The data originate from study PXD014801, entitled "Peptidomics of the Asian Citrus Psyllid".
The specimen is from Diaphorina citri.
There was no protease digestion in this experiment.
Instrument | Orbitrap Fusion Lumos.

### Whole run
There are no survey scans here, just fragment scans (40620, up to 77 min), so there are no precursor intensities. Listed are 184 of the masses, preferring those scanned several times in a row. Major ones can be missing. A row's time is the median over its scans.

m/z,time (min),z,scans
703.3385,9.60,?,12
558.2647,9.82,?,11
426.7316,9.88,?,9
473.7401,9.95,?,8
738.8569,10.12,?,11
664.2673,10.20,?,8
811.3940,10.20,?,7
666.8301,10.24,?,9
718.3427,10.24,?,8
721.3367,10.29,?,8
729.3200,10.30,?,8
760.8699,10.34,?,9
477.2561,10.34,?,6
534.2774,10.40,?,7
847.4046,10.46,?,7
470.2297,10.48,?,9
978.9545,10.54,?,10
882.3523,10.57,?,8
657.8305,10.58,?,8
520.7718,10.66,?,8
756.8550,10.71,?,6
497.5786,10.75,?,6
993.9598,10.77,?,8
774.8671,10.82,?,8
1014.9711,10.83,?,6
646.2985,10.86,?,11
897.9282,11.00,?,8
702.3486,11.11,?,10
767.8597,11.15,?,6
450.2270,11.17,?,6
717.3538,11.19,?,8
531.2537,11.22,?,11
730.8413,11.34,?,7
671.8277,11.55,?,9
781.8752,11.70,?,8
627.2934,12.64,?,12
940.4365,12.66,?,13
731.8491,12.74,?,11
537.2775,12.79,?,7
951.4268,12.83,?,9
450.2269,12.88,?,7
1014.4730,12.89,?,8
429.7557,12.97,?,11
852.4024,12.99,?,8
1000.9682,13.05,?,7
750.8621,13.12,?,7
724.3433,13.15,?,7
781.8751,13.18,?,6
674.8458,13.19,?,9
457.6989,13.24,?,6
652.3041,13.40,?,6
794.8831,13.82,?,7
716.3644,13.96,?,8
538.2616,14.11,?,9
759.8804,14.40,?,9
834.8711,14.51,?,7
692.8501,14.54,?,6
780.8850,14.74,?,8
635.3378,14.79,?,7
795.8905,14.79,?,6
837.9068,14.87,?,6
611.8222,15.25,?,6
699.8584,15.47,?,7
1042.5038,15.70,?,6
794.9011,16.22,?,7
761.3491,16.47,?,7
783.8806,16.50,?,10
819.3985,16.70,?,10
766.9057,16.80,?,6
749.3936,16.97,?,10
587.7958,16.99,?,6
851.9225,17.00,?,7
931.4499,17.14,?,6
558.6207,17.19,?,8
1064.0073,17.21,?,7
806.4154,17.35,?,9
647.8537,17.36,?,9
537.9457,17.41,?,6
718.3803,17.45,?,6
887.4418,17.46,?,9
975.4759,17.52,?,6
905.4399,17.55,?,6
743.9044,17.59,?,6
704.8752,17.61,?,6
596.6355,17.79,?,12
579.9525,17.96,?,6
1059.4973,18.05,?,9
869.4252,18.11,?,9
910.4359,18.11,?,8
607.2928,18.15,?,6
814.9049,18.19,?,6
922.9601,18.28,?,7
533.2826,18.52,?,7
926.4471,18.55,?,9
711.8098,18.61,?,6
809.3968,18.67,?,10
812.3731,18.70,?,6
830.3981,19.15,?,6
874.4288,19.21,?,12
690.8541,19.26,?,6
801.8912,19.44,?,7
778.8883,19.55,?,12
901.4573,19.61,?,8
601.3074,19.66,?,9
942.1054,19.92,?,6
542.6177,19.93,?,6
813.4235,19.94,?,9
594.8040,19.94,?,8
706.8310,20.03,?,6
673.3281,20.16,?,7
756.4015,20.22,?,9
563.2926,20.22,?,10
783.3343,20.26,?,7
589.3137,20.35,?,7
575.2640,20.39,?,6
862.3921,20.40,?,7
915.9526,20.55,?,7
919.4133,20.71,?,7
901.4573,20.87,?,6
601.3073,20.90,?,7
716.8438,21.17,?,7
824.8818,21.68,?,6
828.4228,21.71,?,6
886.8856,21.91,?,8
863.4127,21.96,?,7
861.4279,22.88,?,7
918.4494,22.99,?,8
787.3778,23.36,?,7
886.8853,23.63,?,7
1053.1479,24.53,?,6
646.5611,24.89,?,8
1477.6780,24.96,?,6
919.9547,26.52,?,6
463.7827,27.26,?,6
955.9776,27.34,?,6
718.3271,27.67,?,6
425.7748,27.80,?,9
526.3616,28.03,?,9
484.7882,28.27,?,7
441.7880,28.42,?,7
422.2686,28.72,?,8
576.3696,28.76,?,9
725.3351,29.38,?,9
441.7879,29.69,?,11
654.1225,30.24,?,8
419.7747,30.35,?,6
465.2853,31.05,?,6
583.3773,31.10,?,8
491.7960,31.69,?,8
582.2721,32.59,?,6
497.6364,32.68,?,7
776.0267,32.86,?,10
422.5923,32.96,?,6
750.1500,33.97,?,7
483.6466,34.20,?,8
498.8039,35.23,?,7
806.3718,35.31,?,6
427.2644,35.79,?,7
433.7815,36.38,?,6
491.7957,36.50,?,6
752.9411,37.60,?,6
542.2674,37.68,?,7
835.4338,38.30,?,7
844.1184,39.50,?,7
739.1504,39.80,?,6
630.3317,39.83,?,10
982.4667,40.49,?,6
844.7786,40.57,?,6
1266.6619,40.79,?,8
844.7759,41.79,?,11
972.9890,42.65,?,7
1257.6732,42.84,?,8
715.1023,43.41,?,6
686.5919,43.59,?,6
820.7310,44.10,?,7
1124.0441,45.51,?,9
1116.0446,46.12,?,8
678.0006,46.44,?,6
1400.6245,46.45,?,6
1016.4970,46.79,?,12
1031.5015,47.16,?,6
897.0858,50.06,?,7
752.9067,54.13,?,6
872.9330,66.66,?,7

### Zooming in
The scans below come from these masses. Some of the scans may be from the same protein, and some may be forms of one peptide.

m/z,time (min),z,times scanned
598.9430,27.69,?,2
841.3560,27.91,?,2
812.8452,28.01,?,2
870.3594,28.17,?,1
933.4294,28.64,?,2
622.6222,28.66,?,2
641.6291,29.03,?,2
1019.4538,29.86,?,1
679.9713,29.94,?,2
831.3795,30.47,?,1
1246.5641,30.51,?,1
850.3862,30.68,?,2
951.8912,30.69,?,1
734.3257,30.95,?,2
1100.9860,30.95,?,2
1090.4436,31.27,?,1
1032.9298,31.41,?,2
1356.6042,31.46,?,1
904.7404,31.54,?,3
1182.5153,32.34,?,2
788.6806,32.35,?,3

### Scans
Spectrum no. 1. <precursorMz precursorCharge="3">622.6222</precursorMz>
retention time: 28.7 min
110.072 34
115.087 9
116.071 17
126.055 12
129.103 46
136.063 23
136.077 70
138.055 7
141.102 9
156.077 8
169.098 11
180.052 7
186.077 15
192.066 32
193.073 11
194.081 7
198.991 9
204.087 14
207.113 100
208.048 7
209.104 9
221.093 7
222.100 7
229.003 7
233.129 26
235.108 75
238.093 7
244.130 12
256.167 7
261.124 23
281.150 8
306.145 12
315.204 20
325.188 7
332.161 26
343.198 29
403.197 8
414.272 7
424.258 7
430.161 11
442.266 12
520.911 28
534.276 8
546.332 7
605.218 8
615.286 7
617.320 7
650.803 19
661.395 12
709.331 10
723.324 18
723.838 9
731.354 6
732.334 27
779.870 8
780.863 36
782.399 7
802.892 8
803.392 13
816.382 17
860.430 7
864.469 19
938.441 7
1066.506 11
Sequence: AYAPYAYGASKYYGSHP - very strong
From: Cuticle protein 12.5-like isoform X1 (LOC103514025, A0A1S3D9B9)
Peaks accounted for:
m/z 110.072: imm H
m/z 116.071: y1
m/z 136.077: imm Y
m/z 141.102: AP-CO internal
m/z 169.098: AP internal
m/z 207.113: a2
m/z 221.093: YG internal
m/z 233.129: PY-CO internal
m/z 235.108: b2
m/z 261.124: PY internal
m/z 306.145: b3
m/z 332.161: YAP internal
m/z 403.197: b4
m/z 520.911: y14 3+
m/z 615.286: y11 2+
m/z 650.803: y12 2+
m/z 732.334: y13 2+
m/z 780.863: y14 2+
m/z 816.382: y15 2+
m/z 938.441: y8
m/z 1066.506: y10

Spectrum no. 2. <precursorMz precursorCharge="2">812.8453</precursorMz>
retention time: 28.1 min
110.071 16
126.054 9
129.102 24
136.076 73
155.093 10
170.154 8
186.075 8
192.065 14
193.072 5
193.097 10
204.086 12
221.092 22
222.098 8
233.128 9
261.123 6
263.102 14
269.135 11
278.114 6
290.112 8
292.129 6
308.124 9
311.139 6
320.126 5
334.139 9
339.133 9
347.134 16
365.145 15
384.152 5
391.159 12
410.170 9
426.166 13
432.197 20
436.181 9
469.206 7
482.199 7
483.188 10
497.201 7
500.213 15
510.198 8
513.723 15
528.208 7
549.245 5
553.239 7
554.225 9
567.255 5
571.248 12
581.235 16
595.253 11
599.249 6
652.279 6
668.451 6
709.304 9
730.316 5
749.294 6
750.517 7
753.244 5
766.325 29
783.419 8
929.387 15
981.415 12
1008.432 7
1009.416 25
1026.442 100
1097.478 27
Sequence: SGYGYAPYGGGYYGGH-[-0.9840] - very strong
From: Cuticle protein 12.5-like isoform X1 (LOC103514025, A0A1S3D9B9)
Peaks accounted for:
m/z 110.071: imm H
m/z 136.076: imm Y
m/z 155.093: y1
m/z 193.097: GY-CO internal
m/z 221.092: GY internal
m/z 233.128: PY-CO internal
m/z 261.123: PY internal
m/z 269.135: y3
m/z 278.114: GYG internal
m/z 290.112: b3-H2O
m/z 292.129: GYA internal
m/z 308.124: b3
m/z 347.134: b4-H2O
m/z 365.145: b4
m/z 384.152: YGY internal
m/z 432.197: y4
m/z 500.213: a5
m/z 510.198: b5-H2O
m/z 513.723: y10 2+
m/z 528.208: b5
m/z 549.245: y11 2+
m/z 571.248: a6
m/z 581.235: b6-H2O
m/z 595.253: PYGGGY internal
m/z 599.249: b6
m/z 652.279: y6
m/z 709.304: y7
m/z 766.325: y8
m/z 929.387: y9
m/z 1026.442: y10
m/z 1097.478: y11

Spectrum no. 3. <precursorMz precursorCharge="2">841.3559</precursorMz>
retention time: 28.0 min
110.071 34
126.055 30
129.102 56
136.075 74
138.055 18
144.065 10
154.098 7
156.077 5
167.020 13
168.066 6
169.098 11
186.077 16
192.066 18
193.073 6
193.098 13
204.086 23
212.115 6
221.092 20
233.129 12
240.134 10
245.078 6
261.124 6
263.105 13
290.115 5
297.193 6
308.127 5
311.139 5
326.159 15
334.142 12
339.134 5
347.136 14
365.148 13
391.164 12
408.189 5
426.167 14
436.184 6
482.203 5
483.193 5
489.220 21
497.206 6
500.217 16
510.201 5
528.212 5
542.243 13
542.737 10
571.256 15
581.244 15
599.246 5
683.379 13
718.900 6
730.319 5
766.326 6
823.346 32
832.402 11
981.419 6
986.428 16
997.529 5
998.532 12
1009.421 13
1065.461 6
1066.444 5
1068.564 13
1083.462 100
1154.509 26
Relative to scan 2, this peptide measures about 57.02 Da heavier. The peaks in common include scan 2's b3, b4, b5 and b6. Moved by the same mass: scan 2's y1 to 212.115 (y2 here), y3 to 326.159 (y4 here), y4 to 489.220 (y5 here), y7 to 766.326 (y8 here), y8 to 823.346 (y9 here).
Sequence: SGYGYAPYGGGYYGGHG-[-0.9840] - very strong
From: Cuticle protein 12.5-like isoform X1 (LOC103514025, A0A1S3D9B9)
Peaks accounted for:
m/z 110.071: imm H
m/z 136.075: imm Y
m/z 169.098: AP internal
m/z 193.098: GY-CO internal
m/z 212.115: y2
m/z 221.092: GY internal
m/z 233.129: PY-CO internal
m/z 261.124: PY internal
m/z 290.115: b3-H2O
m/z 308.127: b3
m/z 326.159: y4
m/z 347.136: b4-H2O
m/z 365.148: b4
m/z 489.220: y5
m/z 500.217: a5
m/z 510.201: b5-H2O
m/z 528.212: b5
m/z 542.243: y11 2+
m/z 571.256: a6
m/z 581.244: b6-H2O
m/z 599.246: b6
m/z 766.326: y8
m/z 823.346: y9
m/z 986.428: y10
m/z 1083.462: y11
m/z 1154.509: y12

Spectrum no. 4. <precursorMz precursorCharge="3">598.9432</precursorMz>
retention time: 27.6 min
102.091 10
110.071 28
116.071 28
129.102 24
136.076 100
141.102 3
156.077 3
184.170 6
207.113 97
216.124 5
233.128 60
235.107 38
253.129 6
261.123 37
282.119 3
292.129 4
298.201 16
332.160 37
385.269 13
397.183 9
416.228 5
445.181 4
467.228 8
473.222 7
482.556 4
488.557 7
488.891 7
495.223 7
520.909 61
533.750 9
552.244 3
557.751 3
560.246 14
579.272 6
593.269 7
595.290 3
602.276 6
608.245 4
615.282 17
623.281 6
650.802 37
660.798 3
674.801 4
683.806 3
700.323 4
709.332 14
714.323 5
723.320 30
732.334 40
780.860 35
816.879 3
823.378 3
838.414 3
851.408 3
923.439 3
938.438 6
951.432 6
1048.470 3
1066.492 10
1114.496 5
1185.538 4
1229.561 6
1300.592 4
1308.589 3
Compared with scan 1, the neutral mass is about 71.04 Da lighter. Recurring here: scan 1's y1, y8, y10, y11 2+, y12 2+, y13 2+, y14 2+ and y14 3+. Moved by the same mass: that scan's b3 to 235.107 (b2 here), b4 to 332.160 (b3 here).
Sequence: YAPYAYGASKYYGSHP - very strong
From: Cuticle protein 12.5-like isoform X1 (LOC103514025, A0A1S3D9B9)
Peaks accounted for:
m/z 110.071: imm H
m/z 116.071: y1
m/z 136.076: imm Y
m/z 207.113: a2
m/z 233.128: PY-CO internal
m/z 235.107: b2
m/z 253.129: y2
m/z 261.123: PY internal
m/z 282.119: GSH internal
m/z 292.129: AYG internal
m/z 332.160: b3
m/z 397.183: y4
m/z 445.181: YGSH internal
m/z 467.228: a4
m/z 488.557: y13 3+
m/z 488.891: y13 3+ 13C
m/z 495.223: b4
m/z 520.909: y14 3+
m/z 533.750: y10 2+
m/z 552.244: PYAYG internal
m/z 560.246: y5
m/z 593.269: precursor-NH3 3+
m/z 615.282: y11 2+
m/z 623.281: PYAYGA internal
m/z 650.802: y12 2+
m/z 732.334: y13 2+
m/z 780.860: y14 2+
m/z 851.408: y7
m/z 938.438: y8
m/z 1066.492: y10
m/z 1229.561: y11
m/z 1300.592: y12

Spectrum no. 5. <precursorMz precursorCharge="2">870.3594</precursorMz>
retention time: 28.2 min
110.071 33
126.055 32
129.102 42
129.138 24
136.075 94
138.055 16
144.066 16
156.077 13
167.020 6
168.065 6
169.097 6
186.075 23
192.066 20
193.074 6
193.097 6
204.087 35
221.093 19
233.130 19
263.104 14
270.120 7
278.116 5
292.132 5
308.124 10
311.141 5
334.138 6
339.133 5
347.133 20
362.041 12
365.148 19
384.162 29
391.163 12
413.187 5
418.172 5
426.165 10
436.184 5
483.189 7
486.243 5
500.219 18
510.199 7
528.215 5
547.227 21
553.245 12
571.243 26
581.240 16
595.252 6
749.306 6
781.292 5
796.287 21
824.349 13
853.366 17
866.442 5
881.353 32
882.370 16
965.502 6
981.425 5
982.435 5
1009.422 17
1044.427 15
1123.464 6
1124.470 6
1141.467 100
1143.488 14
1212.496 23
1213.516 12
Relative to scan 3, this peptide measures about 58.01 Da heavier. Shared peaks include that scan's b3, b4 and b5. Shifted by that mass: scan 3's y2 to 270.120 (y3 here), y4 to 384.162 (y5 here), y5 to 547.227 (y6 here), y9 to 881.353 (y10 here), y10 to 1044.427 (y11 here).
Sequence: SGYGYAPYGGGYYGGHGG - very strong
From: Cuticle protein 12.5-like isoform X1 (LOC103514025, A0A1S3D9B9)
Peaks accounted for:
m/z 110.071: imm H
m/z 136.075: imm Y
m/z 169.097: AP internal
m/z 193.097: GY-CO internal
m/z 221.093: GY internal
m/z 270.120: y3
m/z 278.116: GYG internal
m/z 292.132: GYA internal
m/z 308.124: b3
m/z 347.133: b4-H2O
m/z 365.148: b4
m/z 384.162: y5
m/z 510.199: b5-H2O
m/z 528.215: b5
m/z 547.227: y6
m/z 571.243: y12 2+
m/z 581.240: b6-H2O
m/z 595.252: PYGGGY internal
m/z 881.353: y10
m/z 1044.427: y11
m/z 1141.467: y12
m/z 1212.496: y13

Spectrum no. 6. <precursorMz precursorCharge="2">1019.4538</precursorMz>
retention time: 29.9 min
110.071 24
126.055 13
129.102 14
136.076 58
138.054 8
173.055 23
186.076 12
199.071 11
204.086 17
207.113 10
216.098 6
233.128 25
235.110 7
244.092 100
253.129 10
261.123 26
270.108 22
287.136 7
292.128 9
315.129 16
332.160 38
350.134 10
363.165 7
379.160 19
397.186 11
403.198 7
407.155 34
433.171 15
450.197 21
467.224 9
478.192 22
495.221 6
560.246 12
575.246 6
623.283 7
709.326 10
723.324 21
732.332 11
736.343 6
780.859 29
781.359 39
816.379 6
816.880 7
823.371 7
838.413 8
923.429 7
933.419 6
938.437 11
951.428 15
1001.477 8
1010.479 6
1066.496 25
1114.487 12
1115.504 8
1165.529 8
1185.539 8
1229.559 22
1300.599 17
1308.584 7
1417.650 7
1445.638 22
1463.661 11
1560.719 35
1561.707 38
Compared with scan 1, this peptide measures about 172.05 Da heavier. The peaks in common include scan 1's y8, y10, y13 2+, y14 2+ and y15 2+. Moved by the same mass: scan 1's b2 to 407.155 (b4 here), b3 to 478.192 (b5 here), b4 to 575.246 (b6 here).
Sequence: DGAYAPYAYGASKYYGSHP - very strong
From: Cuticle protein 12.5-like isoform X1 (LOC103514025, A0A1S3D9B9)
Peaks accounted for:
m/z 110.071: imm H
m/z 136.076: imm Y
m/z 173.055: b2
m/z 216.098: a3
m/z 233.128: PY-CO internal
m/z 244.092: b3
m/z 253.129: y2
m/z 261.123: PY internal
m/z 292.128: GAY internal
m/z 332.160: YAP internal
m/z 363.165: GAYA internal
m/z 379.160: a4
m/z 397.186: y4
m/z 403.198: AYAP internal
m/z 407.155: b4
m/z 450.197: a5
m/z 478.192: b5
m/z 495.221: YAPY internal
m/z 560.246: y5
m/z 575.246: b6
m/z 623.283: PYAYGA internal
m/z 723.324: y13-H2O 2+
m/z 732.332: y13 2+
m/z 780.859: y14 2+
m/z 781.359: y14 2+ 13C
m/z 816.379: y15 2+
m/z 816.880: y15 2+ 13C
m/z 938.437: y8
m/z 1066.496: y10
m/z 1229.559: y11
m/z 1300.599: y12
m/z 1445.638: y13-H2O
m/z 1463.661: y13
m/z 1560.719: y14

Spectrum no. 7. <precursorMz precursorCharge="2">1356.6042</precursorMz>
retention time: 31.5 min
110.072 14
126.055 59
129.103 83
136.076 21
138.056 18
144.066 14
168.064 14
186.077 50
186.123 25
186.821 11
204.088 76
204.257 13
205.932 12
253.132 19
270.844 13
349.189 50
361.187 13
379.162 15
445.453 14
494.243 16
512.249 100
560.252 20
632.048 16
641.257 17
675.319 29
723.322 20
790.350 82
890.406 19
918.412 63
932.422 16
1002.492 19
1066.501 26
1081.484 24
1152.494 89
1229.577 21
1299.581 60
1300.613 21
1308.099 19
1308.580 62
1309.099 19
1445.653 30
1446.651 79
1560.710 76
Relative to scan 6, the neutral mass is about 674.30 Da heavier. Recurring here: scan 6's y2, y5, y10, y11, y12 and y14. Shifted by that mass: that scan's b3 to 918.412 (b8 here), b5 to 1152.494 (b10 here).
Sequence: YGKYYDGAYAPYAYGASKYYGSHP - very strong
From: Cuticle protein 12.5-like isoform X1 (LOC103514025, A0A1S3D9B9)
Peaks accounted for:
m/z 110.072: imm H
m/z 136.076: imm Y
m/z 186.123: GK internal
m/z 253.132: y2
m/z 349.189: b3
m/z 379.162: YGAS internal
m/z 494.243: b4-H2O
m/z 512.249: b4
m/z 560.252: y5
m/z 675.319: b5
m/z 723.322: y6
m/z 790.350: b6
m/z 918.412: b8
m/z 1066.501: y10
m/z 1081.484: b9
m/z 1152.494: b10
m/z 1229.577: y11
m/z 1300.613: y12
m/z 1445.653: y13-H2O
m/z 1446.651: y13-NH3
m/z 1560.710: y14

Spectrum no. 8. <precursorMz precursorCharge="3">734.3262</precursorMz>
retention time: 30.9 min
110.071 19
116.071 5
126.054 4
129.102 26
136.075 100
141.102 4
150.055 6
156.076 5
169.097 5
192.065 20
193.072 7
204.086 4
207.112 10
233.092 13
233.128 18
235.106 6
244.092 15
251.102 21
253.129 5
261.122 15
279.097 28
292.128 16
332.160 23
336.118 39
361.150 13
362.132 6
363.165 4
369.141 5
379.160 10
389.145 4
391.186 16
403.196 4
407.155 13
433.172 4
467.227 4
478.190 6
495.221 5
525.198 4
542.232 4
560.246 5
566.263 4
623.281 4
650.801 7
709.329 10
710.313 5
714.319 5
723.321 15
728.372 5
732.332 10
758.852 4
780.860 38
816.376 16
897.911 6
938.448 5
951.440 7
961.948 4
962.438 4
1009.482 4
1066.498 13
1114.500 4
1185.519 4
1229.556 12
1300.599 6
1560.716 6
Against scan 6, the neutral mass is about 163.06 Da heavier. The peaks in common include scan 6's y8, y10, y11, y12, y13 2+, y14, y14 2+ and y15 2+. Moved by the same mass: that scan's b2 to 336.118 (b3 here), b3 to 407.155 (b4 here).
Sequence: YDGAYAPYAYGASKYYGSHP - very strong
From: Cuticle protein 12.5-like isoform X1 (LOC103514025, A0A1S3D9B9)
Peaks accounted for:
m/z 110.071: imm H
m/z 116.071: y1
m/z 136.075: imm Y
m/z 141.102: AP-CO internal
m/z 169.097: AP internal
m/z 207.112: AY-CO internal
m/z 233.128: PY-CO internal
m/z 235.106: AY internal
m/z 244.092: DGA internal
m/z 251.102: a2
m/z 253.129: y2
m/z 261.122: PY internal
m/z 279.097: b2
m/z 292.128: GAY internal
m/z 332.160: YAP internal
m/z 336.118: b3
m/z 363.165: GAYA internal
m/z 379.160: a4
m/z 389.145: b4-H2O
m/z 403.196: AYAP internal
m/z 407.155: b4
m/z 495.221: YAPY internal
m/z 542.232: y5-H2O
m/z 560.246: y5
m/z 623.281: PYAYGA internal
m/z 650.801: y12 2+
m/z 732.332: y13 2+
m/z 780.860: y14 2+
m/z 816.376: y15 2+
m/z 897.911: y16 2+
m/z 938.448: y8
m/z 961.948: y18 2+
m/z 1009.482: y9
m/z 1066.498: y10
m/z 1229.556: y11
m/z 1300.599: y12
m/z 1560.716: y14

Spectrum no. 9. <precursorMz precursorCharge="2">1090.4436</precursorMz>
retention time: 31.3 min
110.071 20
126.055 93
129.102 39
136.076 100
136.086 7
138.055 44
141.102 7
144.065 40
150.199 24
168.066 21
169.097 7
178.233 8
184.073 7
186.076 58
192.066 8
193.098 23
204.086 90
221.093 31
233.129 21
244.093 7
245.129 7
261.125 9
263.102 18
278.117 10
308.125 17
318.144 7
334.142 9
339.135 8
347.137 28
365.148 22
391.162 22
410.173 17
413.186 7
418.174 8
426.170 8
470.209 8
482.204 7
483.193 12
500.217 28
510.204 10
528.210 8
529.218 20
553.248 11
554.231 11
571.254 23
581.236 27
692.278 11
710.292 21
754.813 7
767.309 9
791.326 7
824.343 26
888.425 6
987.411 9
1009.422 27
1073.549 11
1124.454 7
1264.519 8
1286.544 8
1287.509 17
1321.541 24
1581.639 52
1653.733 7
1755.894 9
Compared with scan 5, this peptide measures about 440.17 Da heavier. Shared peaks include that scan's b3, b4 and b5. Moved by the same mass: scan 5's y3 to 710.292 (y7 here), y5 to 824.343 (y9 here), y6 to 987.411 (y10 here), y10 to 1321.541 (y14 here), y12 to 1581.639 (y16 here).
Sequence: SGYGYAPYGGGYYGGHGGYYGG - strong
From: Cuticle protein 12.5-like isoform X1 (LOC103514025, A0A1S3D9B9)
Peaks accounted for:
m/z 110.071: imm H
m/z 136.076: imm Y
m/z 278.117: y3-H2O
m/z 308.125: b3
m/z 318.144: PYG internal
m/z 347.137: b4-H2O
m/z 365.148: b4
m/z 500.217: a5
m/z 510.204: b5-H2O
m/z 528.210: b5
m/z 581.236: b6-H2O
m/z 710.292: y7
m/z 767.309: y8
m/z 791.326: y16 2+
m/z 824.343: y9
m/z 987.411: y10
m/z 1264.519: y13
m/z 1321.541: y14
m/z 1581.639: y16

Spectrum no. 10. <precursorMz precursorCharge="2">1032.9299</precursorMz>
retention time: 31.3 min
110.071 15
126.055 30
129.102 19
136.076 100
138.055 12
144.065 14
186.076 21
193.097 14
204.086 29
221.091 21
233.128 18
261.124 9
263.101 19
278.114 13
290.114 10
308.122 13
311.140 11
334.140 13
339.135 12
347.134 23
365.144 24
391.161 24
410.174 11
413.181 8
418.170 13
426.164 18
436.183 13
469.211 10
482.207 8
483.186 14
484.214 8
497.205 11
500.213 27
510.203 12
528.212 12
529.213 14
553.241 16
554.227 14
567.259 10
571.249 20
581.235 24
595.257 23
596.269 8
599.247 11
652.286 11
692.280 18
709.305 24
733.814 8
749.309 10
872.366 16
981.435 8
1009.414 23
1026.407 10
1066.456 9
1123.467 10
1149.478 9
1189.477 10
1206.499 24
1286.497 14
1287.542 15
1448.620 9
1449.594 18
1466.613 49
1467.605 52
Relative to scan 3, this peptide measures about 383.15 Da heavier. Shared peaks include scan 3's b3, b4, b5 and b6. Moved by the same mass: scan 3's y2 to 595.257 (y5 here), y4 to 709.305 (y7 here), y5 to 872.366 (y8 here), y8 to 1149.478 (y11 here), y9 to 1206.499 (y12 here).
Sequence: SGYGYAPYGGGYYGGHGGYY-[-0.9840] - very strong
From: Cuticle protein 12.5-like isoform X1 (LOC103514025, A0A1S3D9B9)
Peaks accounted for:
m/z 110.071: imm H
m/z 136.076: imm Y
m/z 278.114: GYG internal
m/z 290.114: b3-H2O
m/z 308.122: b3
m/z 347.134: b4-H2O
m/z 365.144: b4
m/z 500.213: a5
m/z 510.203: b5-H2O
m/z 528.212: b5
m/z 571.249: a6
m/z 581.235: b6-H2O
m/z 595.257: y5
m/z 599.247: b6
m/z 652.286: y6
m/z 709.305: y7
m/z 733.814: y14 2+
m/z 872.366: y8
m/z 1149.478: y11
m/z 1206.499: y12
m/z 1466.613: y14
m/z 1467.605: y14 13C

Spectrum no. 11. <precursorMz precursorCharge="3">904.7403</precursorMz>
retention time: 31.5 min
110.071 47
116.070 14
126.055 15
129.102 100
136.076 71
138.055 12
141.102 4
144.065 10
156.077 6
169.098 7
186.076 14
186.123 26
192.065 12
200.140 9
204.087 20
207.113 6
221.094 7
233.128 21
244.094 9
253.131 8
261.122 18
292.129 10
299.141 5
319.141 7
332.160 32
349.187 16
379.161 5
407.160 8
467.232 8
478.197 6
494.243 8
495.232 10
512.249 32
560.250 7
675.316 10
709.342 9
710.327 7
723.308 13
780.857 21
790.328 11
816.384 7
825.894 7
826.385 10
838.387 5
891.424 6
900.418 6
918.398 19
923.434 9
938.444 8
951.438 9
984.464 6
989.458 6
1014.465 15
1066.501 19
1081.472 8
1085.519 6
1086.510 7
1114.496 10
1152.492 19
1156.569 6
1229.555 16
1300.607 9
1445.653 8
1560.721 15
The same neutral mass as scan 7, in a different charge state and at about the same time. Shared peaks include scan 7's b10, y2, y5, y6, y10, y11, y12 and y14.
Sequence: YGKYYDGAYAPYAYGASKYYGSHP - very strong
From: Cuticle protein 12.5-like isoform X1 (LOC103514025, A0A1S3D9B9)
Peaks accounted for:
m/z 110.071: imm H
m/z 116.070: y1
m/z 136.076: imm Y
m/z 141.102: AP-CO internal
m/z 169.098: AP internal
m/z 186.123: GK internal
m/z 221.094: b2
m/z 233.128: PY-CO internal
m/z 244.094: DGA internal
m/z 253.131: y2
m/z 261.122: PY internal
m/z 292.129: GAY internal
m/z 332.160: b3-NH3
m/z 349.187: b3
m/z 379.161: YGAS internal
m/z 407.160: YDGA internal
m/z 494.243: b4-H2O
m/z 495.232: b4-NH3
m/z 512.249: b4
m/z 560.250: y5
m/z 675.316: b5
m/z 723.308: y6
m/z 780.857: y14 2+
m/z 790.328: b6
m/z 816.384: y15 2+
m/z 918.398: b8
m/z 938.444: y8
m/z 1066.501: y10
m/z 1081.472: b9
m/z 1152.492: b10
m/z 1229.555: y11
m/z 1300.607: y12
m/z 1445.653: y13-H2O
m/z 1560.721: y14

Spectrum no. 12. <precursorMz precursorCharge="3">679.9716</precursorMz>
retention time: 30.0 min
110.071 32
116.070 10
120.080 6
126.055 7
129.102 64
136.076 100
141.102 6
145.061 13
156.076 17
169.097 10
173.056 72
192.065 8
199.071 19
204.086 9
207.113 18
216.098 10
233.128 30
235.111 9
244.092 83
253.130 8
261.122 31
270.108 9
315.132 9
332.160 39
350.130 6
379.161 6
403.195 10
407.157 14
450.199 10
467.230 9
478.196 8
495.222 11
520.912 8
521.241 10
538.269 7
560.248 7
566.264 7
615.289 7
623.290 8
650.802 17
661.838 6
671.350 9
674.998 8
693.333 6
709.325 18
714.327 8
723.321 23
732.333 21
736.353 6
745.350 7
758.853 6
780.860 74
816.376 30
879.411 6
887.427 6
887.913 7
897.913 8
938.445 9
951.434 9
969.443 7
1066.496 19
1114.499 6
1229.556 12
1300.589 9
The same neutral mass as scan 6, at another charge and at about the same time. Shared peaks include scan 6's y5, y8, y10, y11, y12, y13 2+, y14 2+ and y15 2+.
Sequence: DGAYAPYAYGASKYYGSHP - very strong
From: Cuticle protein 12.5-like isoform X1 (LOC103514025, A0A1S3D9B9)
Peaks accounted for:
m/z 110.071: imm H
m/z 116.070: y1
m/z 136.076: imm Y
m/z 141.102: AP-CO internal
m/z 145.061: a2
m/z 169.097: AP internal
m/z 173.056: b2
m/z 216.098: a3
m/z 233.128: PY-CO internal
m/z 244.092: b3
m/z 253.130: y2
m/z 261.122: PY internal
m/z 332.160: YAP internal
m/z 379.161: a4
m/z 403.195: AYAP internal
m/z 407.157: b4
m/z 450.199: a5
m/z 478.196: b5
m/z 495.222: YAPY internal
m/z 560.248: y5
m/z 615.289: y11 2+
m/z 650.802: y12 2+
m/z 732.333: y13 2+
m/z 780.860: y14 2+
m/z 816.376: y15 2+
m/z 897.913: y16 2+
m/z 938.445: y8
m/z 1066.496: y10
m/z 1229.556: y11
m/z 1300.589: y12

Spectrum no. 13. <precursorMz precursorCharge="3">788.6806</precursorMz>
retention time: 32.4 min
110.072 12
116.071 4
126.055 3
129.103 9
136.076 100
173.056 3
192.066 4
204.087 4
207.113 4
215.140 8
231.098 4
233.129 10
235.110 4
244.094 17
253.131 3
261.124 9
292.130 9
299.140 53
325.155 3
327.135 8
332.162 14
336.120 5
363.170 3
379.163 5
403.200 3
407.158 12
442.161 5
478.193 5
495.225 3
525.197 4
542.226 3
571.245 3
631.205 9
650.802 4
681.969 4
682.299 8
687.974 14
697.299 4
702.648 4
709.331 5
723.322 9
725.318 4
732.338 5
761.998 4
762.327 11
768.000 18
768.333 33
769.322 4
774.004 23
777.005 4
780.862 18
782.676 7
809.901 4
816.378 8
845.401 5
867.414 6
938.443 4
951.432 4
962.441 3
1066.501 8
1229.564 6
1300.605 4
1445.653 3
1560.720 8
Against scan 8, this peptide measures about 163.06 Da heavier. The peaks in common include that scan's y10, y11, y12, y12 2+, y13 2+, y14, y14 2+ and y15 2+. Moved by the same mass: that scan's b2 to 442.161 (b3 here), y5 to 723.322 (y6 here).
Sequence: YYDGAYAPYAYGASKYYGSHP - very strong
From: Cuticle protein 12.5-like isoform X1 (LOC103514025, A0A1S3D9B9)
Peaks accounted for:
m/z 110.072: imm H
m/z 116.071: y1
m/z 136.076: imm Y
m/z 173.056: DG internal
m/z 207.113: AY-CO internal
m/z 233.129: PY-CO internal
m/z 235.110: AY internal
m/z 244.094: DGA internal
m/z 253.131: y2
m/z 261.124: PY internal
m/z 292.130: GAY internal
m/z 299.140: a2
m/z 327.135: b2
m/z 332.162: YAP internal
m/z 336.120: YDG internal
m/z 363.170: GAYA internal
m/z 379.163: YGAS internal
m/z 403.200: AYAP internal
m/z 407.158: YDGA internal
m/z 442.161: b3
m/z 495.225: YAPY internal
m/z 650.802: y12 2+
m/z 723.322: y6
m/z 732.338: y13 2+
m/z 780.862: y14 2+
m/z 782.676: precursor-H2O 3+
m/z 816.378: y15 2+
m/z 938.443: y8
m/z 1066.501: y10
m/z 1229.564: y11
m/z 1300.605: y12
m/z 1445.653: y13-H2O
m/z 1560.720: y14

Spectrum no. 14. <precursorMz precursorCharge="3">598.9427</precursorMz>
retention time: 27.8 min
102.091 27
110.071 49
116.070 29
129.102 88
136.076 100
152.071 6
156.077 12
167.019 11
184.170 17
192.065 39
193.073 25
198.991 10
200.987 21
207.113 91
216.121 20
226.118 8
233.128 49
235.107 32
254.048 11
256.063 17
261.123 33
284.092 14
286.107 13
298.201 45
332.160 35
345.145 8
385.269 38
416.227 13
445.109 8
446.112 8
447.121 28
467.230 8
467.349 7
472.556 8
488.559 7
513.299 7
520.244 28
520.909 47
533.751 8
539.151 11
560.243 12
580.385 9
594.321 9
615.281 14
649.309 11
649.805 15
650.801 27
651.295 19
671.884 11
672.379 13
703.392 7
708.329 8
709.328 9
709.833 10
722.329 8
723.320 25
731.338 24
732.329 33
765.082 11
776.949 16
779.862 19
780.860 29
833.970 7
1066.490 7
The same precursor as scan 4 and at about the same time. Recurring here: scan 4's y10, y10 2+, y11 2+, y12 2+, y13 2+, y13 3+, y14 2+ and y14 3+.
Sequence: YAPYAYGASKYYGSHP - very strong
From: Cuticle protein 12.5-like isoform X1 (LOC103514025, A0A1S3D9B9)
Peaks accounted for:
m/z 110.071: imm H
m/z 116.070: y1
m/z 136.076: imm Y
m/z 207.113: a2
m/z 235.107: b2
m/z 332.160: b3
m/z 488.559: y13 3+
m/z 520.909: y14 3+
m/z 533.751: y10 2+
m/z 560.243: y5
m/z 615.281: y11 2+
m/z 650.801: y12 2+
m/z 723.320: y6
m/z 732.329: y13 2+
m/z 780.860: y14 2+
m/z 1066.490: y10

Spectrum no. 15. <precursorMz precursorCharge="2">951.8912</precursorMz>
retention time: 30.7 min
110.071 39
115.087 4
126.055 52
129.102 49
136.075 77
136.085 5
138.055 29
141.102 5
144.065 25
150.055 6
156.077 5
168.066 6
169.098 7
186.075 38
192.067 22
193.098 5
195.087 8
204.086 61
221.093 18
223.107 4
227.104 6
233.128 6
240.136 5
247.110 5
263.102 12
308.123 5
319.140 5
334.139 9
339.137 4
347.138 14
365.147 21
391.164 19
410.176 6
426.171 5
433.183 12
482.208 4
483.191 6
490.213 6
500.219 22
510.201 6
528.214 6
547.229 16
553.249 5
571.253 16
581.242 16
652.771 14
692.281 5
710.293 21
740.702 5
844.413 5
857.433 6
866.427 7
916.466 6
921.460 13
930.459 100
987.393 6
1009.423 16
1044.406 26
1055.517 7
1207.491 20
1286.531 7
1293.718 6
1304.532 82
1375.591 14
Compared with scan 5, the neutral mass is about 163.06 Da heavier. The peaks in common include that scan's b3, b4 and b5. Shifted by that mass: scan 5's y3 to 433.183 (y4 here), y5 to 547.229 (y6 here), y6 to 710.293 (y7 here), y10 to 1044.406 (y11 here), y11 to 1207.491 (y12 here).
Sequence: SGYGYAPYGGGYYGGHGGY - very strong
From: Cuticle protein 12.5-like isoform X1 (LOC103514025, A0A1S3D9B9)
Peaks accounted for:
m/z 110.071: imm H
m/z 136.075: imm Y
m/z 221.093: y2-H2O
m/z 308.123: b3
m/z 347.138: b4-H2O
m/z 365.147: b4
m/z 433.183: y4
m/z 490.213: y5
m/z 500.219: a5
m/z 510.201: b5-H2O
m/z 528.214: b5
m/z 547.229: y6
m/z 581.242: b6-H2O
m/z 652.771: y13 2+
m/z 710.293: y7
m/z 987.393: y10
m/z 1044.406: y11
m/z 1207.491: y12
m/z 1304.532: y13
m/z 1375.591: y14

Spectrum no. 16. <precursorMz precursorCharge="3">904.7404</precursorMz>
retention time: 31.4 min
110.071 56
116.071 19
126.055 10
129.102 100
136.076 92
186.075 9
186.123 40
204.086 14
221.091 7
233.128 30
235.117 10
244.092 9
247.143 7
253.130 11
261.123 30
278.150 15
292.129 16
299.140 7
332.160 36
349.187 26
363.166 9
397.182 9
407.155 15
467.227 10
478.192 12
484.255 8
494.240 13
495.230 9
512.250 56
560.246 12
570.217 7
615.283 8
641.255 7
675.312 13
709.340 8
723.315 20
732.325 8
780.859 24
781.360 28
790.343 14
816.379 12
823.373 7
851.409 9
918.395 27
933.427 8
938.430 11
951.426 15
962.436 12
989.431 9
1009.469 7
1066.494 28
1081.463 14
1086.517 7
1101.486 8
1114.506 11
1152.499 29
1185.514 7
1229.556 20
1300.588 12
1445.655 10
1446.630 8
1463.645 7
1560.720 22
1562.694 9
Same precursor as scan 11 and at about the same time. Recurring here: that scan's y6, y8, y10, y11, y12, y14, y14 2+ and y15 2+.
Sequence: YGKYYDGAYAPYAYGASKYYGSHP - very strong
From: Cuticle protein 12.5-like isoform X1 (LOC103514025, A0A1S3D9B9)
Peaks accounted for:
m/z 110.071: imm H
m/z 116.071: y1
m/z 136.076: imm Y
m/z 186.123: GK internal
m/z 221.091: b2
m/z 233.128: PY-CO internal
m/z 235.117: y2-H2O
m/z 244.092: DGA internal
m/z 253.130: y2
m/z 261.123: PY internal
m/z 292.129: GAY internal
m/z 332.160: b3-NH3
m/z 349.187: b3
m/z 363.166: GAYA internal
m/z 397.182: y4
m/z 407.155: YDGA internal
m/z 484.255: a4
m/z 494.240: b4-H2O
m/z 512.250: b4
m/z 560.246: y5
m/z 615.283: y11 2+
m/z 675.312: b5
m/z 723.315: y6
m/z 732.325: y13 2+
m/z 780.859: y14 2+
m/z 781.360: y14 2+ 13C
m/z 790.343: b6
m/z 816.379: y15 2+
m/z 851.409: y7
m/z 918.395: b8
m/z 933.427: y17 2+
m/z 938.430: y8
m/z 1009.469: y9
m/z 1066.494: y10
m/z 1081.463: b9
m/z 1152.499: b10
m/z 1229.556: y11
m/z 1300.588: y12
m/z 1445.655: y13-H2O
m/z 1446.630: y13-NH3
m/z 1463.645: y13
m/z 1560.720: y14

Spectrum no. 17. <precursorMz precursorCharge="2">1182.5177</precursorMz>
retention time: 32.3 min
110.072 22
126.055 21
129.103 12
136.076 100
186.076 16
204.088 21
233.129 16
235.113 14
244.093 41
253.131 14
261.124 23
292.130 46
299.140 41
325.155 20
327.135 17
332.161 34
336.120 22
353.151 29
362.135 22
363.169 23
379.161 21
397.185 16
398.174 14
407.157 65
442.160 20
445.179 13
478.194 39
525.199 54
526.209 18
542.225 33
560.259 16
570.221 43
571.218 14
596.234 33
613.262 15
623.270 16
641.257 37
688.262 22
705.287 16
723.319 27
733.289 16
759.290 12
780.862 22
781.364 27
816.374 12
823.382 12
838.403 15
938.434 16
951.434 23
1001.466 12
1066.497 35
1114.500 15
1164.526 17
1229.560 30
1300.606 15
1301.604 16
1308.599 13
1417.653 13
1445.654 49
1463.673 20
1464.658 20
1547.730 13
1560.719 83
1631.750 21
The same neutral mass as scan 13, in a different charge state and at about the same time. Recurring here: scan 13's y6, y8, y10, y11, y12, y14, y14 2+ and y15 2+.
Sequence: YYDGAYAPYAYGASKYYGSHP - very strong
From: Cuticle protein 12.5-like isoform X1 (LOC103514025, A0A1S3D9B9)
Peaks accounted for:
m/z 110.072: imm H
m/z 136.076: imm Y
m/z 233.129: PY-CO internal
m/z 244.093: DGA internal
m/z 253.131: y2
m/z 261.124: PY internal
m/z 292.130: GAY internal
m/z 299.140: a2
m/z 327.135: b2
m/z 332.161: YAP internal
m/z 336.120: YDG internal
m/z 363.169: GAYA internal
m/z 379.161: YGAS internal
m/z 397.185: y4
m/z 398.174: YAY internal
m/z 407.157: YDGA internal
m/z 442.160: b3
m/z 542.225: a5
m/z 570.221: b5
m/z 705.287: a6
m/z 723.319: y6
m/z 733.289: b6
m/z 780.862: y14 2+
m/z 781.364: y14 2+ 13C
m/z 816.374: y15 2+
m/z 938.434: y8
m/z 1066.497: y10
m/z 1229.560: y11
m/z 1300.606: y12
m/z 1301.604: y12 13C
m/z 1445.654: y13-H2O
m/z 1463.673: y13
m/z 1560.719: y14
m/z 1631.750: y15

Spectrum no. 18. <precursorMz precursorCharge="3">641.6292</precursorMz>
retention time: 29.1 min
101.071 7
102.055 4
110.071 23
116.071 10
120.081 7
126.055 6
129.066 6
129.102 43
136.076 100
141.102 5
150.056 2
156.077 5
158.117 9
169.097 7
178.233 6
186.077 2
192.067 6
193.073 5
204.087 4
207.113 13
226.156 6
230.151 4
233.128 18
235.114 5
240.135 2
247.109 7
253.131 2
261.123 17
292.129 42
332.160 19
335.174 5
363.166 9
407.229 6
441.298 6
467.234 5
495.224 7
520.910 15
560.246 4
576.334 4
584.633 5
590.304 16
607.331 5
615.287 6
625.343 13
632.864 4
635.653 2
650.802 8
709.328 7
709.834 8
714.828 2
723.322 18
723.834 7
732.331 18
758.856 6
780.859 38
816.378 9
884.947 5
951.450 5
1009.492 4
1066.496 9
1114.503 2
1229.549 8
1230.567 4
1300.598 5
Compared with scan 1, this peptide measures about 57.02 Da heavier. Shared peaks include that scan's y1, y10, y11 2+, y12 2+, y13 2+, y14 2+ and y15 2+. Moved by the same mass: scan 1's b2 to 292.129 (b3 here), b3 to 363.166 (b4 here).
Sequence: GAYAPYAYGASKYYGSHP - very strong
From: Cuticle protein 12.5-like isoform X1 (LOC103514025, A0A1S3D9B9)
Peaks accounted for:
m/z 101.071: a2
m/z 110.071: imm H
m/z 116.071: y1
m/z 129.066: b2
m/z 136.076: imm Y
m/z 141.102: AP-CO internal
m/z 169.097: AP internal
m/z 233.128: PY-CO internal
m/z 253.131: y2
m/z 261.123: PY internal
m/z 292.129: b3
m/z 332.160: YAP internal
m/z 335.174: a4
m/z 363.166: b4
m/z 495.224: YAPY internal
m/z 560.246: y5
m/z 615.287: y11 2+
m/z 650.802: y12 2+
m/z 732.331: y13 2+
m/z 780.859: y14 2+
m/z 816.378: y15 2+
m/z 1066.496: y10
m/z 1229.549: y11
m/z 1300.598: y12

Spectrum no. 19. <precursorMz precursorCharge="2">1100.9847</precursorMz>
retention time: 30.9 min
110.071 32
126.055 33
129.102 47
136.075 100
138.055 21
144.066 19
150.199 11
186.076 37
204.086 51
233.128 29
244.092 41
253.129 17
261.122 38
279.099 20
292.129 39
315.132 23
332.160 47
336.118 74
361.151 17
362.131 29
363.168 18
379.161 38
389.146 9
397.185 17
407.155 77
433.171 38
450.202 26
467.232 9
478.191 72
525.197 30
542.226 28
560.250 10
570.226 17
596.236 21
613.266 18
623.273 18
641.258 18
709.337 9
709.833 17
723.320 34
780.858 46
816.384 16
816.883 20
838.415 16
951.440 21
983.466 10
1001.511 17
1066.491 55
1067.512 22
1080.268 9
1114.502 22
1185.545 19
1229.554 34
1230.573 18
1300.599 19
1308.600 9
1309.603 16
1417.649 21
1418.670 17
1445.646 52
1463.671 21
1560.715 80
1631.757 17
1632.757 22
Same neutral mass as scan 8, at another charge and at about the same time. The peaks in common include scan 8's y2, y5, y10, y11, y12, y14, y14 2+ and y15 2+.
Sequence: YDGAYAPYAYGASKYYGSHP - very strong
From: Cuticle protein 12.5-like isoform X1 (LOC103514025, A0A1S3D9B9)
Peaks accounted for:
m/z 110.071: imm H
m/z 136.075: imm Y
m/z 233.128: PY-CO internal
m/z 244.092: DGA internal
m/z 253.129: y2
m/z 261.122: PY internal
m/z 279.099: b2
m/z 292.129: GAY internal
m/z 332.160: YAP internal
m/z 336.118: b3
m/z 363.168: GAYA internal
m/z 379.161: a4
m/z 389.146: b4-H2O
m/z 397.185: y4
m/z 407.155: b4
m/z 542.226: y5-H2O
m/z 560.250: y5
m/z 570.226: b5
m/z 613.266: a6
m/z 641.258: b6
m/z 723.320: y6
m/z 780.858: y14 2+
m/z 816.384: y15 2+
m/z 816.883: y15 2+ 13C
m/z 1066.491: y10
m/z 1229.554: y11
m/z 1300.599: y12
m/z 1445.646: y13-H2O
m/z 1463.671: y13
m/z 1560.715: y14
m/z 1631.757: y15
m/z 1632.757: y15 13C

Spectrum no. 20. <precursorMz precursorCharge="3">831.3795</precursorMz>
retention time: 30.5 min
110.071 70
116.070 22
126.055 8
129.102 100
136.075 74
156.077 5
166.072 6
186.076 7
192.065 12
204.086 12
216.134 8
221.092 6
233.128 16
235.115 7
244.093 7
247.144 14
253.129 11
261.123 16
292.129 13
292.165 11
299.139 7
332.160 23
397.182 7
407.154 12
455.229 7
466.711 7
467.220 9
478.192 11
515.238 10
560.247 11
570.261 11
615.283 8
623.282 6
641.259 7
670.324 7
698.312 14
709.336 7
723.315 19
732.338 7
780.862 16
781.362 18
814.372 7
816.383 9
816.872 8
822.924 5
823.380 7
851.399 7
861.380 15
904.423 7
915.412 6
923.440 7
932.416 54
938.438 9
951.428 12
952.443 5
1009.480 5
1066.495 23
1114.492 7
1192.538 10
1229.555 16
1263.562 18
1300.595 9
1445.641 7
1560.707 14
Against scan 17, this peptide measures about 128.10 Da heavier. Recurring here: that scan's y6, y8, y10, y11, y12, y14, y14 2+ and y15 2+. Moved by the same mass: that scan's b2 to 455.229 (b3 here), b3 to 570.261 (b4 here), b5 to 698.312 (b6 here), b6 to 861.380 (b7 here).
Sequence: KYYDGAYAPYAYGASKYYGSHP - very strong
From: Cuticle protein 12.5-like isoform X1 (LOC103514025, A0A1S3D9B9)
Peaks accounted for:
m/z 110.071: imm H
m/z 116.070: y1
m/z 136.075: imm Y
m/z 216.134: SK internal
m/z 221.092: YG internal
m/z 233.128: PY-CO internal
m/z 244.093: DGA internal
m/z 253.129: y2
m/z 261.123: PY internal
m/z 292.129: GAY internal
m/z 292.165: b2
m/z 332.160: YAP internal
m/z 397.182: y4
m/z 407.154: YDGA internal
m/z 455.229: b3
m/z 466.711: b8 2+
m/z 515.238: b9 2+
m/z 560.247: y5
m/z 570.261: b4
m/z 615.283: y11 2+
m/z 623.282: b11-H2O 2+
m/z 670.324: a6
m/z 698.312: b6
m/z 723.315: y6
m/z 732.338: y13 2+
m/z 780.862: y14 2+
m/z 781.362: y14 2+ 13C
m/z 816.383: y15 2+
m/z 851.399: y7
m/z 861.380: b7
m/z 904.423: a8
m/z 932.416: b8
m/z 938.438: y8
m/z 1009.480: y9
m/z 1066.495: y10
m/z 1192.538: b10
m/z 1229.555: y11
m/z 1263.562: b11
m/z 1300.595: y12
m/z 1445.641: y13-H2O
m/z 1560.707: y14

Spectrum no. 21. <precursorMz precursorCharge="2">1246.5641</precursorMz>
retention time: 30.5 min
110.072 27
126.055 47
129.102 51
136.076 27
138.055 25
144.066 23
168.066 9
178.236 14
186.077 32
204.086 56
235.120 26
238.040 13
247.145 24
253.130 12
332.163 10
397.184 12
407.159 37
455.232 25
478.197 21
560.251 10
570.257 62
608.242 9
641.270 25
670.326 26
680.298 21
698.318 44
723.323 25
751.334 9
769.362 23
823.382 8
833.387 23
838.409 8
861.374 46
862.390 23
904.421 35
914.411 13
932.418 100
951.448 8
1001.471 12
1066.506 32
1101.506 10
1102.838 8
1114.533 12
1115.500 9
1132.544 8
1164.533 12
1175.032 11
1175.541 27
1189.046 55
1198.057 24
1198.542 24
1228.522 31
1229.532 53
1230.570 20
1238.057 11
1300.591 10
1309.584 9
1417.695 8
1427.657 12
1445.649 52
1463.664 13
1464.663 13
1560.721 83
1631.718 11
The same neutral mass as scan 20, at another charge and at about the same time. Shared peaks include scan 20's b8, y2, y4, y5, y6, y10, y12 and y14.
Sequence: KYYDGAYAPYAYGASKYYGSHP - very strong
From: Cuticle protein 12.5-like isoform X1 (LOC103514025, A0A1S3D9B9)
Peaks accounted for:
m/z 110.072: imm H
m/z 136.076: imm Y
m/z 235.120: y2-H2O
m/z 253.130: y2
m/z 332.163: YAP internal
m/z 397.184: y4
m/z 407.159: YDGA internal
m/z 455.232: b3
m/z 560.251: y5
m/z 570.257: b4
m/z 670.326: a6
m/z 680.298: b6-H2O
m/z 698.318: b6
m/z 723.323: y6
m/z 833.387: y7-H2O
m/z 861.374: b7
m/z 904.421: a8
m/z 914.411: b8-H2O
m/z 932.418: b8
m/z 1066.506: y10
m/z 1189.046: b21 2+
m/z 1238.057: precursor-NH3 2+
m/z 1300.591: y12
m/z 1445.649: y13-H2O
m/z 1463.664: y13
m/z 1464.663: y13 13C
m/z 1560.721: y14

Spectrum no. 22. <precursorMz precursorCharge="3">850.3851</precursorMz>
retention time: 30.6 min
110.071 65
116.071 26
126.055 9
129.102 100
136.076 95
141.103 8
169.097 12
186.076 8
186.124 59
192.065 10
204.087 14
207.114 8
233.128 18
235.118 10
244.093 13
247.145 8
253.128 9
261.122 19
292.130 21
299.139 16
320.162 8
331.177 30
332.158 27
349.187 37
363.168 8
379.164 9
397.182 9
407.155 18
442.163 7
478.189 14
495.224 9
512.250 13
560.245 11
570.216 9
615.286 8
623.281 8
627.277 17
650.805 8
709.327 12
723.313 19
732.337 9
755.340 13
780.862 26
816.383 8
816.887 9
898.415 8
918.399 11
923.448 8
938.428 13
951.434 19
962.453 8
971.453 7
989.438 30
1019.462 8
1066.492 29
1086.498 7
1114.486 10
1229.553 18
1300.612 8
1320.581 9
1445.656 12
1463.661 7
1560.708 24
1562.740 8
Relative to scan 20, this peptide measures about 57.02 Da heavier. Shared peaks include scan 20's y10, y11, y11 2+, y12, y13 2+, y14, y14 2+ and y15 2+. Moved by the same mass: that scan's b2 to 349.187 (b3 here), b3 to 512.250 (b4 here), b4 to 627.277 (b5 here), b6 to 755.340 (b7 here), b7 to 918.399 (b8 here).
Sequence: GKYYDGAYAPYAYGASKYYGSHP - very strong
From: Cuticle protein 12.5-like isoform X1 (LOC103514025, A0A1S3D9B9)
Peaks accounted for:
m/z 110.071: imm H
m/z 116.071: y1
m/z 136.076: imm Y
m/z 169.097: b2-NH3
m/z 186.124: b2
m/z 233.128: PY-CO internal
m/z 235.118: y2-H2O
m/z 244.093: DGA internal
m/z 253.128: y2
m/z 261.122: PY internal
m/z 292.130: GAY internal
m/z 331.177: b3-H2O
m/z 332.158: b3-NH3
m/z 349.187: b3
m/z 363.168: GAYA internal
m/z 379.164: YGAS internal
m/z 397.182: y4
m/z 407.155: YDGA internal
m/z 442.163: YYD internal
m/z 495.224: b9 2+
m/z 512.250: b4
m/z 560.245: y5
m/z 615.286: y11 2+
m/z 623.281: PYAYGA internal
m/z 627.277: b5
m/z 650.805: y12 2+
m/z 723.313: y6
m/z 732.337: y13 2+
m/z 755.340: b7
m/z 780.862: y14 2+
m/z 816.383: y15 2+
m/z 816.887: y15 2+ 13C
m/z 918.399: b8
m/z 938.428: y8
m/z 989.438: b9
m/z 1019.462: y19 2+
m/z 1066.492: y10
m/z 1086.498: b10
m/z 1229.553: y11
m/z 1300.612: y12
m/z 1320.581: b12
m/z 1445.656: y13-H2O
m/z 1463.661: y13
m/z 1560.708: y14

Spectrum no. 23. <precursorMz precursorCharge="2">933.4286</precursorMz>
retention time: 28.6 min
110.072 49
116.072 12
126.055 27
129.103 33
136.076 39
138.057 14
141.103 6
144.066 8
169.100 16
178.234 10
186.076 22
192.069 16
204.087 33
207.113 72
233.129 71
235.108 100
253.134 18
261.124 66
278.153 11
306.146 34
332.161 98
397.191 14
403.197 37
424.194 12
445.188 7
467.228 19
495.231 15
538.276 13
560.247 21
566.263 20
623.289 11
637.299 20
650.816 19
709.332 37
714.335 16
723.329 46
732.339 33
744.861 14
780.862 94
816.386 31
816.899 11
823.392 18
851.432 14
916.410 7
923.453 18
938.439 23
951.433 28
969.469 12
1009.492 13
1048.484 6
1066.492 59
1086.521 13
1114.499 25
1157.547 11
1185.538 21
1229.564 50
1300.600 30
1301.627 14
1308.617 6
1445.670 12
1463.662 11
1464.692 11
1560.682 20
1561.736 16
The same neutral mass as scan 1, in a different charge state and at about the same time. The peaks in common include that scan's b3, b4, y1, y8, y10, y13 2+, y14 2+ and y15 2+.
Sequence: AYAPYAYGASKYYGSHP - very strong
From: Cuticle protein 12.5-like isoform X1 (LOC103514025, A0A1S3D9B9)
Peaks accounted for:
m/z 110.072: imm H
m/z 116.072: y1
m/z 136.076: imm Y
m/z 141.103: AP-CO internal
m/z 169.100: AP internal
m/z 207.113: a2
m/z 233.129: PY-CO internal
m/z 235.108: b2
m/z 253.134: y2
m/z 261.124: PY internal
m/z 278.153: a3
m/z 306.146: b3
m/z 332.161: YAP internal
m/z 397.191: y4
m/z 403.197: b4
m/z 445.188: YGSH internal
m/z 560.247: y5
m/z 566.263: b5
m/z 637.299: b6
m/z 723.329: y13-H2O 2+
m/z 732.339: y13 2+
m/z 780.862: y14 2+
m/z 816.386: y15 2+
m/z 938.439: y8
m/z 1009.492: y9
m/z 1048.484: y10-H2O
m/z 1066.492: y10
m/z 1229.564: y11
m/z 1300.600: y12
m/z 1445.670: y13-H2O
m/z 1463.662: y13
m/z 1560.682: y14

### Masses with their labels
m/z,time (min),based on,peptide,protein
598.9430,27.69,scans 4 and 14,YAPYAYGASKYYGSHP,Cuticle protein 12.5-like isoform X1 (A0A1S3D9B9)
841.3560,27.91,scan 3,SGYGYAPYGGGYYGGHG-[-0.9840],Cuticle protein 12.5-like isoform X1 (A0A1S3D9B9)
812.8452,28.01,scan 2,SGYGYAPYGGGYYGGH-[-0.9840],Cuticle protein 12.5-like isoform X1 (A0A1S3D9B9)
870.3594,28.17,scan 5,SGYGYAPYGGGYYGGHGG,Cuticle protein 12.5-like isoform X1 (A0A1S3D9B9)
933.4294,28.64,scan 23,AYAPYAYGASKYYGSHP,Cuticle protein 12.5-like isoform X1 (A0A1S3D9B9)
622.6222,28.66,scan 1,AYAPYAYGASKYYGSHP,Cuticle protein 12.5-like isoform X1 (A0A1S3D9B9)
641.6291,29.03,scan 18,GAYAPYAYGASKYYGSHP,Cuticle protein 12.5-like isoform X1 (A0A1S3D9B9)
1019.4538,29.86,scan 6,DGAYAPYAYGASKYYGSHP,Cuticle protein 12.5-like isoform X1 (A0A1S3D9B9)
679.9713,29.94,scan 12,DGAYAPYAYGASKYYGSHP,Cuticle protein 12.5-like isoform X1 (A0A1S3D9B9)
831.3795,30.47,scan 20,KYYDGAYAPYAYGASKYYGSHP,Cuticle protein 12.5-like isoform X1 (A0A1S3D9B9)
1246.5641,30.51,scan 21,KYYDGAYAPYAYGASKYYGSHP,Cuticle protein 12.5-like isoform X1 (A0A1S3D9B9)
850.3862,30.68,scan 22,GKYYDGAYAPYAYGASKYYGSHP,Cuticle protein 12.5-like isoform X1 (A0A1S3D9B9)
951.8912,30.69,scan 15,SGYGYAPYGGGYYGGHGGY,Cuticle protein 12.5-like isoform X1 (A0A1S3D9B9)
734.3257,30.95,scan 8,YDGAYAPYAYGASKYYGSHP,Cuticle protein 12.5-like isoform X1 (A0A1S3D9B9)
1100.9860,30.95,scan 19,YDGAYAPYAYGASKYYGSHP,Cuticle protein 12.5-like isoform X1 (A0A1S3D9B9)
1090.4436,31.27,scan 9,SGYGYAPYGGGYYGGHGGYYGG,Cuticle protein 12.5-like isoform X1 (A0A1S3D9B9)
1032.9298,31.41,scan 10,SGYGYAPYGGGYYGGHGGYY-[-0.9840],Cuticle protein 12.5-like isoform X1 (A0A1S3D9B9)
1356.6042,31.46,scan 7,YGKYYDGAYAPYAYGASKYYGSHP,Cuticle protein 12.5-like isoform X1 (A0A1S3D9B9)
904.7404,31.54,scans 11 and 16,YGKYYDGAYAPYAYGASKYYGSHP,Cuticle protein 12.5-like isoform X1 (A0A1S3D9B9)
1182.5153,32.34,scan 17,YYDGAYAPYAYGASKYYGSHP,Cuticle protein 12.5-like isoform X1 (A0A1S3D9B9)
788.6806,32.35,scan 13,YYDGAYAPYAYGASKYYGSHP,Cuticle protein 12.5-like isoform X1 (A0A1S3D9B9)

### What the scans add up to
- Scans 1, 2, 3, 4, 5, 6, 7, 8, 9, 10, 11, 12, 13, 14, 15, 16, 17, 18, 19, 20, 21, 22 and 23: 15 peptides of Cuticle protein 12.5-like isoform X1 (LOC103514025, A0A1S3D9B9). These scans cover residues 19-40 and 174-197 of its 197 residues.